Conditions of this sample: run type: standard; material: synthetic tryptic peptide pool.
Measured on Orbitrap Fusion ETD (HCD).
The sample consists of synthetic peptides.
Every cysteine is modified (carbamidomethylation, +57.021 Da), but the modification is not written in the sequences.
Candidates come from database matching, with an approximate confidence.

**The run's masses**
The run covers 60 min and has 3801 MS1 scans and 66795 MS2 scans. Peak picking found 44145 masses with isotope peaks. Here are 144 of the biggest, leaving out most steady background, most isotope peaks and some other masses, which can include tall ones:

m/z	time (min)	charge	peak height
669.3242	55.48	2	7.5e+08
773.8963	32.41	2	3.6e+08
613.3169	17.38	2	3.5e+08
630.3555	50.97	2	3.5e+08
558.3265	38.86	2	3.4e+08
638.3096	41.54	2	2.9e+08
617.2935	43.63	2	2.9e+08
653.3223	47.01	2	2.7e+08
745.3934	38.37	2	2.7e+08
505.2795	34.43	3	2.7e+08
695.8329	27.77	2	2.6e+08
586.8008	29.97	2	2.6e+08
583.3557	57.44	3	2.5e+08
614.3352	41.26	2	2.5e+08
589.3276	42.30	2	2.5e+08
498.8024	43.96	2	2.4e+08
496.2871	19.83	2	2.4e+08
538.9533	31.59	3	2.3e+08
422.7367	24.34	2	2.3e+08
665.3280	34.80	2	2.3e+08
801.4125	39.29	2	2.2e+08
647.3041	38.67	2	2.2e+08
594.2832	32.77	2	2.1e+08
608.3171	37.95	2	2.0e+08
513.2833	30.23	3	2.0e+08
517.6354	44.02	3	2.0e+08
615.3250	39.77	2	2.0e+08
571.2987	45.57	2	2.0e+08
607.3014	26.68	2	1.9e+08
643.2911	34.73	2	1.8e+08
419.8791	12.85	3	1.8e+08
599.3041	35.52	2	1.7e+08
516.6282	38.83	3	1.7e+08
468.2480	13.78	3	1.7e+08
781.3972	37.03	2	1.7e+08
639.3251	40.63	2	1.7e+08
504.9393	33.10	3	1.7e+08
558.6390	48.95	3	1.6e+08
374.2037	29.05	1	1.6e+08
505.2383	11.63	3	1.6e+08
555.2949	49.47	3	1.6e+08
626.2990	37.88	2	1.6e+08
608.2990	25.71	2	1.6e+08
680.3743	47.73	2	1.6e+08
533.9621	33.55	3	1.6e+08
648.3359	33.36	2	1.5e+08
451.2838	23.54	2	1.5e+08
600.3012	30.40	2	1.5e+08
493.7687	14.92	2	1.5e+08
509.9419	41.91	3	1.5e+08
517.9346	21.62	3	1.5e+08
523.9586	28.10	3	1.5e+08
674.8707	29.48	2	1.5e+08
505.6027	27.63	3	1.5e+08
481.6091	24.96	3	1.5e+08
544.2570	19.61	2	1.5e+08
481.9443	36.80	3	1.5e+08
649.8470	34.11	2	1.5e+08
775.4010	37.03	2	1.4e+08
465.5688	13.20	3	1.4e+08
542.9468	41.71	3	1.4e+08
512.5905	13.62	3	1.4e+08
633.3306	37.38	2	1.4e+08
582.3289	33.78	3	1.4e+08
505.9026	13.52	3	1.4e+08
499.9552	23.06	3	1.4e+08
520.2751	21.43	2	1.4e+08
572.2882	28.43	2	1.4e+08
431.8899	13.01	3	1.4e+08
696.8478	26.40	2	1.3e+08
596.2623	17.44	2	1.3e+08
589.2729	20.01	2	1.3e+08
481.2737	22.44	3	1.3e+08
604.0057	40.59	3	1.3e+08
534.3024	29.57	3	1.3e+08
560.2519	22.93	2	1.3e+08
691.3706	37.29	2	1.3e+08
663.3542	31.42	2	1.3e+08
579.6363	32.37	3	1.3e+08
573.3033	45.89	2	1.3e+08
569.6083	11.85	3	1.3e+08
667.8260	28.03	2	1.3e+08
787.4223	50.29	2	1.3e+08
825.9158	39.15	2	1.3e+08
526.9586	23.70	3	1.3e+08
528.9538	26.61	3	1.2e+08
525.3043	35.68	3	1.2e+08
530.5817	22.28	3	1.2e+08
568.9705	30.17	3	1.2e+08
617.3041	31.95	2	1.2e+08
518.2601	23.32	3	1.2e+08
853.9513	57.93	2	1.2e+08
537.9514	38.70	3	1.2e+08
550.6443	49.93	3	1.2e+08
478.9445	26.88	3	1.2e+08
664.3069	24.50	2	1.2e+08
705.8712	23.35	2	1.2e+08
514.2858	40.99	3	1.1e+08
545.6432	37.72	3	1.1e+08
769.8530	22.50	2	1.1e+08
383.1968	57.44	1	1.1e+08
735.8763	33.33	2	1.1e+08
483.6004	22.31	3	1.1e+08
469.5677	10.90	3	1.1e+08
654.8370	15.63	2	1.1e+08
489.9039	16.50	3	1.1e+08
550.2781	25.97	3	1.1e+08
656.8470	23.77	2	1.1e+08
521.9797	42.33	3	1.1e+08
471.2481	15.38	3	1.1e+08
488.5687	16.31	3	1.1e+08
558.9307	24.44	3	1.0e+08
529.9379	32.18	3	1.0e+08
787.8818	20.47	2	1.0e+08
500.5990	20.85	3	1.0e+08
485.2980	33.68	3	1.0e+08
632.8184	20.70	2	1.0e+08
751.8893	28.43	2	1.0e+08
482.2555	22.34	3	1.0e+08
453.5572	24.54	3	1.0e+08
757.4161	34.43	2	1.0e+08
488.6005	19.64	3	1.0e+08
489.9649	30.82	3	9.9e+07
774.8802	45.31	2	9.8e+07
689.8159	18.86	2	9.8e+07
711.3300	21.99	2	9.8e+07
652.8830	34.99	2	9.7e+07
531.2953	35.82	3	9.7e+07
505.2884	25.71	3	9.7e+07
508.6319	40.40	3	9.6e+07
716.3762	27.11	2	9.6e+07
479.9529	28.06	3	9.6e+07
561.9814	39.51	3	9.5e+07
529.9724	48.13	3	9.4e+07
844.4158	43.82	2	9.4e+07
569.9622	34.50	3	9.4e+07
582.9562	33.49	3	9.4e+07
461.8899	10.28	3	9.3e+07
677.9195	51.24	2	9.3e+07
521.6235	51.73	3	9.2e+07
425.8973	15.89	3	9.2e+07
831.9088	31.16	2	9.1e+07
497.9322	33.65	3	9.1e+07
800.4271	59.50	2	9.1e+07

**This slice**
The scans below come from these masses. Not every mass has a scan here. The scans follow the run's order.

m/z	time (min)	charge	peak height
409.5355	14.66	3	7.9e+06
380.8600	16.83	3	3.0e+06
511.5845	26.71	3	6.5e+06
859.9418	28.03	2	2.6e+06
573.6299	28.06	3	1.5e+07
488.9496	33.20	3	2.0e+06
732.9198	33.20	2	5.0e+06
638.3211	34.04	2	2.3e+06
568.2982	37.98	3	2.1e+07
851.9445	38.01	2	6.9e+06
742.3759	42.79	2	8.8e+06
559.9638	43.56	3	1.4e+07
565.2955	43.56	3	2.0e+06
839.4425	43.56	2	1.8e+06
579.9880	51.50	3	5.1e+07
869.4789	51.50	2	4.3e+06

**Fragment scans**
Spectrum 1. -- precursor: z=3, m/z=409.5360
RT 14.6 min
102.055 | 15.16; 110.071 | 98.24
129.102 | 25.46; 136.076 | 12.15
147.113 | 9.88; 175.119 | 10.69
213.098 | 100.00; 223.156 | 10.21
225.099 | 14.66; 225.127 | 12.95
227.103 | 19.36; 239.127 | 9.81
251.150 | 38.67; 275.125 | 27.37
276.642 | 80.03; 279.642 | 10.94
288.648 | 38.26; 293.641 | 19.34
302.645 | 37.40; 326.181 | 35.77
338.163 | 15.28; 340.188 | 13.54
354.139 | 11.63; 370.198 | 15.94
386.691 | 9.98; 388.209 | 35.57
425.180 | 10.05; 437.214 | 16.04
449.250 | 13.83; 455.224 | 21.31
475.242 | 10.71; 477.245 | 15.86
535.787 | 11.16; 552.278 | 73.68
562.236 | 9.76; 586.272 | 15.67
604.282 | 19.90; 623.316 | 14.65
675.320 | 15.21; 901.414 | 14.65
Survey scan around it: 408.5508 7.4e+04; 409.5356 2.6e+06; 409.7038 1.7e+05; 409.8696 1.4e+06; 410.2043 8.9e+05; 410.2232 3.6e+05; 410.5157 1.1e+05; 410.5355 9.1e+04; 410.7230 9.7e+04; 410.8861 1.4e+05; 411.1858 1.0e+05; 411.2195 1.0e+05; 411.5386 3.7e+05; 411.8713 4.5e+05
Peaks accounted for: 213.10: y2 | 326.18: y3 | 455.22: y4 | 552.28: y5 | 276.64: y5²⁺ | 623.32: y6 | 251.15: b2 | 388.21: b3 | 475.24: b4 | 604.28: b5 | 302.65: b5²⁺ | 675.32: b6 | 338.16: b6²⁺ | 386.69: b7²⁺ | 901.41: b8 | 437.21: y4-H2O | 370.20: b3-H2O | 586.27: b5-H2O | 293.64: b5-H2O²⁺ | 223.16: a2 | 225.10: int. HS | 227.10: int. PE | 275.13: int. HH | 340.19: int. PEL | 354.14: int. HSE | 425.18: int. HSEA | 477.25: int. PELH | 102.06: imm(E) | 110.07: imm(H)
Possible peptides: {"LHHSEAPELHG": 0.99}

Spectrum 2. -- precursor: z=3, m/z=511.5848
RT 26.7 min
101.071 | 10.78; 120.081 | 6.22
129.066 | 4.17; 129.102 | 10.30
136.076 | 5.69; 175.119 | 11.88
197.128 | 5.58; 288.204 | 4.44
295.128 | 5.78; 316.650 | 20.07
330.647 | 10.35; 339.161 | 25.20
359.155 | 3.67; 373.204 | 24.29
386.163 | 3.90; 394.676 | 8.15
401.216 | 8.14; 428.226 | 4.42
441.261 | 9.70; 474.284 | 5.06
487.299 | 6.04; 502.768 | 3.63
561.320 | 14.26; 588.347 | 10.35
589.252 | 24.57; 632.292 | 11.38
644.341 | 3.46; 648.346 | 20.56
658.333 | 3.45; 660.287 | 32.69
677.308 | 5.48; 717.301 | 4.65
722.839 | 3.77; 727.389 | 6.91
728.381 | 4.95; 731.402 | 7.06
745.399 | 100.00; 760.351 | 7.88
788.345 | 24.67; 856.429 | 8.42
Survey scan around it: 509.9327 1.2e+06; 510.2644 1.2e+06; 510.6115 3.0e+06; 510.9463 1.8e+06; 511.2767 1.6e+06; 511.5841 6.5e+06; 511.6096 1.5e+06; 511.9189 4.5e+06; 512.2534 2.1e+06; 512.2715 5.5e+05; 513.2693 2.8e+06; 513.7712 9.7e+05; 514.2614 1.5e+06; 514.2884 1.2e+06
Peaks accounted for: 175.12: y1 | 288.20: y2 | 474.28: y3 | 561.32: y4 | 648.35: y5 | 745.40: y6 | 373.20: y6²⁺ | 589.25: b6 | 295.13: b6²⁺ | 660.29: b7 | 330.65: b7²⁺ | 788.35: b8 | 394.68: b8²⁺ | 727.39: y6-H2O | 728.38: y6-NH3 | 856.43: y7-NH3 | 428.23: y7-H2O²⁺ | 722.84: y13-NH3²⁺ | 386.16: b8-NH3²⁺ | 632.29: a7 | 760.35: a8 | 129.07: int. GA | 101.07: imm(Q)
Possible peptides: {"ASRCGGAQPSSWLR": 0.99}

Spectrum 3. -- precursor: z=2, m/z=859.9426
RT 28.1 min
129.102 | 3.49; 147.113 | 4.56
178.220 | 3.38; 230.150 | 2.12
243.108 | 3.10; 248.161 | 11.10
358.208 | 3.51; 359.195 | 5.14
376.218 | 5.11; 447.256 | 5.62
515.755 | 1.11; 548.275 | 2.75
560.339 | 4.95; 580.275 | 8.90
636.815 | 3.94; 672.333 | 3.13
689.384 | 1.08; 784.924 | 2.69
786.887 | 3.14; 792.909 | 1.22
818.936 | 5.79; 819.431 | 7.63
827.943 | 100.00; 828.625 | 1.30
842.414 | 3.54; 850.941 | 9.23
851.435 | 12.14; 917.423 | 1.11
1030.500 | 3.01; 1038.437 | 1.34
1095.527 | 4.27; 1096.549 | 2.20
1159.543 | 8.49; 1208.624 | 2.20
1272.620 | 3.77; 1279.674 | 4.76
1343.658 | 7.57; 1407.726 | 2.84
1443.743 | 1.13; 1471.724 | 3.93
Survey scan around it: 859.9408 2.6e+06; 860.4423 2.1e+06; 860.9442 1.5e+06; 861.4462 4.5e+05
Peaks accounted for: 147.11: y1 | 248.16: y2 | 376.22: y3 | 447.26: y4 | 560.34: y5 | 689.38: y6 | 243.11: b2 | 917.42: b7 | 1030.50: b8 | 515.76: b8²⁺ | 1159.54: b9 | 580.28: b9²⁺ | 1272.62: b10 | 636.82: b10²⁺ | 1343.66: b11 | 672.33: b11²⁺ | 1471.72: b12 | 786.89: b13²⁺ | 129.10: y1-H2O | 230.15: y2-H2O | 358.21: y3-H2O | 359.20: y3-NH3 | 1095.53: b9-CH4SO | 1208.62: b10-CH4SO | 1279.67: b11-CH4SO | 1407.73: b12-CH4SO | 1443.74: a12 | 827.94: precursor-CH4SO²⁺ | 850.94: precursor-H2O²⁺ | 851.44: precursor-NH3²⁺ | 1096.55: b9-CH4SO+i
Possible peptides: {"NQLREM[+15.9949]ELELAQTK": 0.99}

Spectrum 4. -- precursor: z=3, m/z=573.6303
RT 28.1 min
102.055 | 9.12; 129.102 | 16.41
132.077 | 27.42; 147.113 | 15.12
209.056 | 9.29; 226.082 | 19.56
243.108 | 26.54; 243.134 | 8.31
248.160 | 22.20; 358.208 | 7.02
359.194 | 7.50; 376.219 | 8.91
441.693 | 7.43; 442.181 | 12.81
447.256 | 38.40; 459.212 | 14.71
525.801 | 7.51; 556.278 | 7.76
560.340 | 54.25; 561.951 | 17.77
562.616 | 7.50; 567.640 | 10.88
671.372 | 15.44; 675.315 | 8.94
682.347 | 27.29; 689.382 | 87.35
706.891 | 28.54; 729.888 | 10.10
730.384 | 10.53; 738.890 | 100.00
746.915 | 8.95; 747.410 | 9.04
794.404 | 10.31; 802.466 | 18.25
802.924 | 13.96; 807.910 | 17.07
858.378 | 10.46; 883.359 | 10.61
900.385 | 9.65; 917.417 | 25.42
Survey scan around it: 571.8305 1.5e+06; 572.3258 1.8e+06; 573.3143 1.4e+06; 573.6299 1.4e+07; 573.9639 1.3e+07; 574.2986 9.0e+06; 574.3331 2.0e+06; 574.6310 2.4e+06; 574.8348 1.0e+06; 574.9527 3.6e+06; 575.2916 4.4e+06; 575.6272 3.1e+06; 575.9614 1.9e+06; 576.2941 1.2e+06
Same neutral mass as scan 3, in a different charge state and at about the same time. The peaks in common include scan 3's b2, b7, y1, y2, y3, y4, y5 and y6.
Peaks accounted for: 147.11: y1 | 248.16: y2 | 376.22: y3 | 447.26: y4 | 560.34: y5 | 689.38: y6 | 802.47: y7 | 682.35: y11²⁺ | 738.89: y12²⁺ | 802.92: y13²⁺ | 243.11: b2 | 917.42: b7 | 459.21: b7²⁺ | 129.10: y1-H2O | 358.21: y3-H2O | 359.19: y3-NH3 | 671.37: y6-H2O | 706.89: y12-CH4SO²⁺ | 729.89: y12-H2O²⁺ | 794.40: y13-NH3²⁺ | 226.08: b2-NH3 | 900.39: b7-NH3 | 243.13: int. EL | 102.06: imm(E) | 730.38: y12-H2O²⁺+i
Possible peptides: {"NQLREM[+15.9949]ELELAQTK": 0.99}

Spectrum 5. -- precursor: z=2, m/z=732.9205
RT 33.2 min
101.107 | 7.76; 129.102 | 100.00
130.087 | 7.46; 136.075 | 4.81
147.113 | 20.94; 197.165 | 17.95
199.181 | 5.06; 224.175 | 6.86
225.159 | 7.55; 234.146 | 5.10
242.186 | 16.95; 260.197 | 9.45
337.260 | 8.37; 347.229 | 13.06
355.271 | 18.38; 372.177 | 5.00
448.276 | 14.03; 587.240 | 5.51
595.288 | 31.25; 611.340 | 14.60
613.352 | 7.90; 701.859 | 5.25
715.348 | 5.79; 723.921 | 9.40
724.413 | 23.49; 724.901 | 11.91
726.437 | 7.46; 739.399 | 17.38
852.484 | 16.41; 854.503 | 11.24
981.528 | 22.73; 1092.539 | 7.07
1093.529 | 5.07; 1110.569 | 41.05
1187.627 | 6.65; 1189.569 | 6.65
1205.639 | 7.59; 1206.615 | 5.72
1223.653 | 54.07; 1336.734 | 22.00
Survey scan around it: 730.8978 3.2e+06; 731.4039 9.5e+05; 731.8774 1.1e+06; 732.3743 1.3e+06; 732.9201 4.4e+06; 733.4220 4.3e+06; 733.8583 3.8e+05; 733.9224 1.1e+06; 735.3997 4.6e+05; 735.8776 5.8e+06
Peaks accounted for: 147.11: y1 | 260.20: y2 | 347.23: y3 | 448.28: y4 | 611.34: y5 | 739.40: y6 | 852.48: y7 | 981.53: y8 | 1110.57: y9 | 1223.65: y10 | 1336.73: y11 | 242.19: b2 | 355.27: b3 | 613.35: b5 | 726.44: b6 | 854.50: b7 | 1205.64: b10 | 129.10: y1-H2O | 130.09: y1-NH3 | 1206.62: y10-NH3 | 224.18: b2-H2O | 225.16: b2-NH3 | 337.26: b3-H2O | 1187.63: b10-H2O | 101.11: a1 | 723.92: precursor-H2O²⁺ | 724.41: precursor-NH3²⁺ | 372.18: int. IEE | 136.08: imm(Y)
Possible peptides: {"KLIEEIQYTSIK": 0.99}

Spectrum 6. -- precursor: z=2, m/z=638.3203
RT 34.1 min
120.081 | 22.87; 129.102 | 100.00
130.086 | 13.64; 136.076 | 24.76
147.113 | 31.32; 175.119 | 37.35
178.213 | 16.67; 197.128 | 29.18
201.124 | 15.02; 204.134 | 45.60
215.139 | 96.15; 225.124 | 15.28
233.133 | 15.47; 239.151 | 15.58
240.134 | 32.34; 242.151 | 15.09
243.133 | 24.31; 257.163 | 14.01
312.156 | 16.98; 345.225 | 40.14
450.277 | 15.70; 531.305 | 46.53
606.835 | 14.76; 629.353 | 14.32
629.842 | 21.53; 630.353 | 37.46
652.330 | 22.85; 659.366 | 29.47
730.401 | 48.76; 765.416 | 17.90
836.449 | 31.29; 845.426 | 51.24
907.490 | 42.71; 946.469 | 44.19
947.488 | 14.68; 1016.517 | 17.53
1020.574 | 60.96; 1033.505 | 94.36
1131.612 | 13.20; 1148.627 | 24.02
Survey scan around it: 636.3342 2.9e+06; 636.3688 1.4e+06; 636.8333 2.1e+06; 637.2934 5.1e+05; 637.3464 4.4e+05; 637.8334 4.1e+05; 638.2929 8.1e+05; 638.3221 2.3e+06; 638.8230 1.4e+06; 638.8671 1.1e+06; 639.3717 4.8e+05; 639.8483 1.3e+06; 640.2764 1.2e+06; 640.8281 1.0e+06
Peaks accounted for: 175.12: y1 | 345.23: y3 | 531.31: y4 | 659.37: y5 | 730.40: y6 | 845.43: y7 | 946.47: y8 | 1033.51: y9 | 243.13: b2 | 225.12: b2-H2O | 312.16: b3-H2O | 215.14: a2 | 201.12: int. LS
Possible peptides: {"ELSTDAQWGIR": 0.99}

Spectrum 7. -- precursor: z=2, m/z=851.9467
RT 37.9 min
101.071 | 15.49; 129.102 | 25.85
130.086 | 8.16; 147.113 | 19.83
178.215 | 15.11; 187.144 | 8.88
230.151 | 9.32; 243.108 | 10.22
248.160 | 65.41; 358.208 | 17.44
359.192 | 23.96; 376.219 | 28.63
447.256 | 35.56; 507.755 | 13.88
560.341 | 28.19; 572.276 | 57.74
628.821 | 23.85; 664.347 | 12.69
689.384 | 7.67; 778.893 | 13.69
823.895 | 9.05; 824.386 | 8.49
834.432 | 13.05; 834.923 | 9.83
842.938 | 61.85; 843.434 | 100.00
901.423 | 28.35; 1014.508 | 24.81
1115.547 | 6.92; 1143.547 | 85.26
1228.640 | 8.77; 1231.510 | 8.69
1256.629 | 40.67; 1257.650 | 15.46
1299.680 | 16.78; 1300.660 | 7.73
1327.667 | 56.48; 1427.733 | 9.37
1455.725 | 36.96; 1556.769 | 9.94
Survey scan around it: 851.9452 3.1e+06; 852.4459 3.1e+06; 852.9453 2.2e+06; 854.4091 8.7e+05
Compared with scan 4, the neutral mass is about 15.99 Da lighter. Recurring here: scan 4's b2, y1, y2, y3, y4, y5 and y6. Moved by the same mass: that scan's b7 to 901.42.
Peaks accounted for: 147.11: y1 | 248.16: y2 | 376.22: y3 | 447.26: y4 | 560.34: y5 | 689.38: y6 | 243.11: b2 | 901.42: b7 | 1014.51: b8 | 507.76: b8²⁺ | 1143.55: b9 | 572.28: b9²⁺ | 1256.63: b10 | 628.82: b10²⁺ | 1327.67: b11 | 1455.73: b12 | 1556.77: b13 | 778.89: b13²⁺ | 129.10: y1-H2O | 130.09: y1-NH3 | 230.15: y2-H2O | 358.21: y3-H2O | 359.19: y3-NH3 | 1115.55: a9 | 1228.64: a10 | 1299.68: a11 | 1427.73: a12 | 842.94: precursor-H2O²⁺ | 843.43: precursor-NH3²⁺ | 101.07: imm(Q) | 1257.65: b10+i
Possible peptides: {"NQLREMELELAQTK": 0.99}

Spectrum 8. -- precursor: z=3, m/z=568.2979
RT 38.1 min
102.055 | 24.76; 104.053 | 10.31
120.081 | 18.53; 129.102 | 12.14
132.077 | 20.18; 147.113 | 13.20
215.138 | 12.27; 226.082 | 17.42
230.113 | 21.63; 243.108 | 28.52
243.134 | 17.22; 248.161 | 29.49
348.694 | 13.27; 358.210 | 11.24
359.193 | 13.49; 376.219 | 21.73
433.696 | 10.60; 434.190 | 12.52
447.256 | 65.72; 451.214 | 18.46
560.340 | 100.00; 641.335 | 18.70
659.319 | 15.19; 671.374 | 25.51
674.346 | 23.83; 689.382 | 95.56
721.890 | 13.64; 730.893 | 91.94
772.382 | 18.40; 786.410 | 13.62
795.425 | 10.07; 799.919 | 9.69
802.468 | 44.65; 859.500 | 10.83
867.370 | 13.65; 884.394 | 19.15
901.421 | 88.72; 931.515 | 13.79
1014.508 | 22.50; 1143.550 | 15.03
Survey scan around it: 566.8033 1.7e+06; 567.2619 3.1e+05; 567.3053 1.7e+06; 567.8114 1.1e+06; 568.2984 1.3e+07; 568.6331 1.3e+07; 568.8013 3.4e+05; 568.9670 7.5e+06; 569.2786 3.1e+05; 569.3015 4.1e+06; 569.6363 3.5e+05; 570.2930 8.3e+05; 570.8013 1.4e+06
The same neutral mass as scan 7, in a different charge state and at about the same time. Recurring here: scan 7's b8, b9, y1, y2, y3, y4, y5 and y6.
Peaks accounted for: 147.11: y1 | 248.16: y2 | 376.22: y3 | 447.26: y4 | 560.34: y5 | 689.38: y6 | 802.47: y7 | 931.52: y8 | 674.35: y11²⁺ | 730.89: y12²⁺ | 243.11: b2 | 641.34: b5 | 772.38: b6 | 901.42: b7 | 451.21: b7²⁺ | 1014.51: b8 | 1143.55: b9 | 129.10: y1-H2O | 358.21: y3-H2O | 359.19: y3-NH3 | 671.37: y6-H2O | 721.89: y12-H2O²⁺ | 786.41: y13-NH3²⁺ | 226.08: b2-NH3 | 884.39: b7-NH3 | 215.14: int. EL-CO | 230.11: int. QT | 243.13: int. EL | 102.06: imm(E) | 104.05: imm(M)
Possible peptides: {"NQLREMELELAQTK": 0.99}

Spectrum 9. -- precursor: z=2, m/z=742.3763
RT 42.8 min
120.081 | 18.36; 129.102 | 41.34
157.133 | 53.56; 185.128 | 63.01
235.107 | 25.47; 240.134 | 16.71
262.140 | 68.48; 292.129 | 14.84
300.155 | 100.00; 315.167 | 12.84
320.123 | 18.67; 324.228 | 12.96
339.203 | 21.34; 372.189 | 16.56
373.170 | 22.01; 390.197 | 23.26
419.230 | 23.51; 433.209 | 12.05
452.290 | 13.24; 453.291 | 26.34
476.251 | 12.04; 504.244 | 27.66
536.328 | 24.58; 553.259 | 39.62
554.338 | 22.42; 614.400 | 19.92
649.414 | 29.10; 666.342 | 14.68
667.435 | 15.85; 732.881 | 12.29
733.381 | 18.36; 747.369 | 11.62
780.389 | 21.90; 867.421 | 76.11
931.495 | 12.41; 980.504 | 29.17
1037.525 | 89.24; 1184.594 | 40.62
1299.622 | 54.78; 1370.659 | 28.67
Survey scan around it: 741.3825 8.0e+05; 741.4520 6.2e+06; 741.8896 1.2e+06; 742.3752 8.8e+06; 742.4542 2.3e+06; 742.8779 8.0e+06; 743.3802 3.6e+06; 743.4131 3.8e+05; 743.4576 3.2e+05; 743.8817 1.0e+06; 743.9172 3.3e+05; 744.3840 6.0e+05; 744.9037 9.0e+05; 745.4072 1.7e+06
Peaks accounted for: 262.14: y2 | 390.20: y3 | 553.26: y4 | 666.34: y5 | 780.39: y6 | 867.42: y7 | 980.50: y8 | 1037.53: y9 | 1184.59: y10 | 1299.62: y11 | 1370.66: y12 | 185.13: b2 | 300.16: b3 | 504.24: b5 | 931.50: b9 | 372.19: y3-H2O | 373.17: y3-NH3 | 157.13: a2 | 476.25: a5 | 292.13: int. YQ | 315.17: int. LSN | 320.12: int. DFG | 433.21: int. DFGL | 120.08: imm(F)
Possible peptides: {"IADFGLSNLYQKD": 0.99}

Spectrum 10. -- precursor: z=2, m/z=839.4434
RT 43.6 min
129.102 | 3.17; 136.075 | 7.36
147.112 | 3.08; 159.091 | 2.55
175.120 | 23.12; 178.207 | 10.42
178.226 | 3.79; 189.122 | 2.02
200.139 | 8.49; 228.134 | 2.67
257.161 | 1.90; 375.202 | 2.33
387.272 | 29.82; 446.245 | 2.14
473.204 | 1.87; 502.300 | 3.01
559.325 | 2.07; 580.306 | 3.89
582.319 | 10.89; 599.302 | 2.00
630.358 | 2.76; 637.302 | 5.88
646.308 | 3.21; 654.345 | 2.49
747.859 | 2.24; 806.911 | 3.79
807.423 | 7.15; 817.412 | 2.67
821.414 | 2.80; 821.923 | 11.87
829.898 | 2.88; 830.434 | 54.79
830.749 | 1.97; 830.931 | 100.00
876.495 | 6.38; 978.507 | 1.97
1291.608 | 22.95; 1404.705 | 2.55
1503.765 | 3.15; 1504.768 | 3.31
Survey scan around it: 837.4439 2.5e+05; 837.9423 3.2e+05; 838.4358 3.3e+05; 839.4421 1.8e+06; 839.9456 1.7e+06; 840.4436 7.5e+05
Peaks accounted for: 175.12: y1 | 387.27: y3 | 502.30: y4 | 630.36: y5 | 876.50: y7 | 582.32: y9²⁺ | 228.13: b2 | 1291.61: b11 | 1404.71: b12 | 1503.77: b13 | 257.16: y2-NH3 | 637.30: b11-H2O²⁺ | 200.14: a2 | 830.43: precursor-H2O²⁺ | 830.93: precursor-NH3²⁺ | 375.20: int. FVQ | 1504.77: b13+i
Possible peptides: {"QVASEMRFVQDLVR": 0.99}

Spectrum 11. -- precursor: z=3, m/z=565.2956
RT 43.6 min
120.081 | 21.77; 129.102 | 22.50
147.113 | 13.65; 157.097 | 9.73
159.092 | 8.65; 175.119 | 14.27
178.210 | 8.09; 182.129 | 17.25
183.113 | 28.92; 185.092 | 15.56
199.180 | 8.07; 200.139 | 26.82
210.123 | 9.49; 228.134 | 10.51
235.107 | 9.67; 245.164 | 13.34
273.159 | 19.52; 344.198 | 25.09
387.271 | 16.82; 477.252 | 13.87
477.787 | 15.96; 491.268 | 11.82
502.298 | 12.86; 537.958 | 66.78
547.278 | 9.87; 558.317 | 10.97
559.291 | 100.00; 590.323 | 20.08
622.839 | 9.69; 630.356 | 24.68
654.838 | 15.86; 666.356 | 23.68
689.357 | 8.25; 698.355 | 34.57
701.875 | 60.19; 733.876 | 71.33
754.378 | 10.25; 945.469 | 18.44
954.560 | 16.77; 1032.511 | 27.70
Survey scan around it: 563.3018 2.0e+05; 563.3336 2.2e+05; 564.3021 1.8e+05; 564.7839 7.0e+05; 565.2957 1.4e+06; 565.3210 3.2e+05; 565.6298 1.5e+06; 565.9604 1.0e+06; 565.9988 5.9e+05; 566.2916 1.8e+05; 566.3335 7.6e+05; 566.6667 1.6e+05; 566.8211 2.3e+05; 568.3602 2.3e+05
Compared with scan 10, the neutral mass is about 15.99 Da heavier. Recurring here: that scan's b2, y1, y3, y4 and y5. Moved by the same mass, divided by the ion's charge: scan 10's y9²⁺ to 590.32.
Peaks accounted for: 175.12: y1 | 387.27: y3 | 502.30: y4 | 630.36: y5 | 590.32: y9²⁺ | 654.84: y10²⁺ | 698.36: y11²⁺ | 733.88: y12²⁺ | 228.13: b2 | 558.32: y9-CH4SO²⁺ | 622.84: y10-CH4SO²⁺ | 666.36: y11-CH4SO²⁺ | 689.36: y11-H2O²⁺ | 701.88: y12-CH4SO²⁺ | 210.12: b2-H2O | 754.38: b7-CH4SO | 200.14: a2 | 559.29: precursor-H2O³⁺ | 120.08: imm(F)
Possible peptides: {"QVASEM[+15.9949]RFVQDLVR": 0.99}

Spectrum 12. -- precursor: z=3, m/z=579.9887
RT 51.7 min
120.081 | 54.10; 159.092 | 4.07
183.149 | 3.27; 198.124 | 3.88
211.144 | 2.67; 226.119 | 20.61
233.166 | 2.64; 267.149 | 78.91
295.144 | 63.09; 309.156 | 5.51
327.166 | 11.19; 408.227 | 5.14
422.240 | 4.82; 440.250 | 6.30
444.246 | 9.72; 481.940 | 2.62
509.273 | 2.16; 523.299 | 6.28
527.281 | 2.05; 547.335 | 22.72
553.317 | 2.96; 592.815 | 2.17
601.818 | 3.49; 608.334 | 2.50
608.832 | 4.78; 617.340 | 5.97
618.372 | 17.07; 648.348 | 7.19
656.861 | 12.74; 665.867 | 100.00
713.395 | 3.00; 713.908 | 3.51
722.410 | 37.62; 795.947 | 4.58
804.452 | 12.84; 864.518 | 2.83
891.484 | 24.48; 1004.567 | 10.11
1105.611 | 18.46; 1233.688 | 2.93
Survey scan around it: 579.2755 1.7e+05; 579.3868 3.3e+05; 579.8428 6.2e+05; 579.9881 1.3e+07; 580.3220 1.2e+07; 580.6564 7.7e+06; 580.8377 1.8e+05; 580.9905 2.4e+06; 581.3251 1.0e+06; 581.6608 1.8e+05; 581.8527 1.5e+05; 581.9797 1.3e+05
Peaks accounted for: 547.34: y4 | 618.37: y5 | 804.45: y6 | 891.48: y7 | 1004.57: y8 | 1105.61: y9 | 553.32: y9²⁺ | 617.34: y10²⁺ | 665.87: y11²⁺ | 444.25: y11³⁺ | 722.41: y12²⁺ | 481.94: y12³⁺ | 795.95: y13²⁺ | 295.14: b2 | 408.23: b3 | 608.33: y10-H2O²⁺ | 608.83: y10-NH3²⁺ | 656.86: y11-H2O²⁺ | 267.15: a2 | 183.15: int. LP-CO | 198.12: int. PQ-CO | 211.14: int. LP | 226.12: int. PQ | 309.16: int. PQT-H2O | 327.17: int. PQT | 440.25: int. LPQT | 527.28: int. PQTLS | 120.08: imm(F) | 159.09: imm(W)
Possible peptides: {"FFLPQTLSWAPRFK": 0.99}

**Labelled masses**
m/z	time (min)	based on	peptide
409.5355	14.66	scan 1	LHHSEAPELHG
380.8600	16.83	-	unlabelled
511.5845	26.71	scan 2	ASRCGGAQPSSWLR
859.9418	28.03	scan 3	NQLREM[+15.9949]ELELAQTK
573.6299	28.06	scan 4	NQLREM[+15.9949]ELELAQTK
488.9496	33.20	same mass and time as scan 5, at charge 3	KLIEEIQYTSIK
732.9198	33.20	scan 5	KLIEEIQYTSIK
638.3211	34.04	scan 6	ELSTDAQWGIR
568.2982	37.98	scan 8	NQLREMELELAQTK
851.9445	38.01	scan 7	NQLREMELELAQTK
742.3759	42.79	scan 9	IADFGLSNLYQKD
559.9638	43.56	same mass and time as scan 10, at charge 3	QVASEMRFVQDLVR
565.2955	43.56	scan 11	QVASEM[+15.9949]RFVQDLVR
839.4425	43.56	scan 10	QVASEMRFVQDLVR
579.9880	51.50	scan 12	FFLPQTLSWAPRFK
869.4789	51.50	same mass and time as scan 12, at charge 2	FFLPQTLSWAPRFK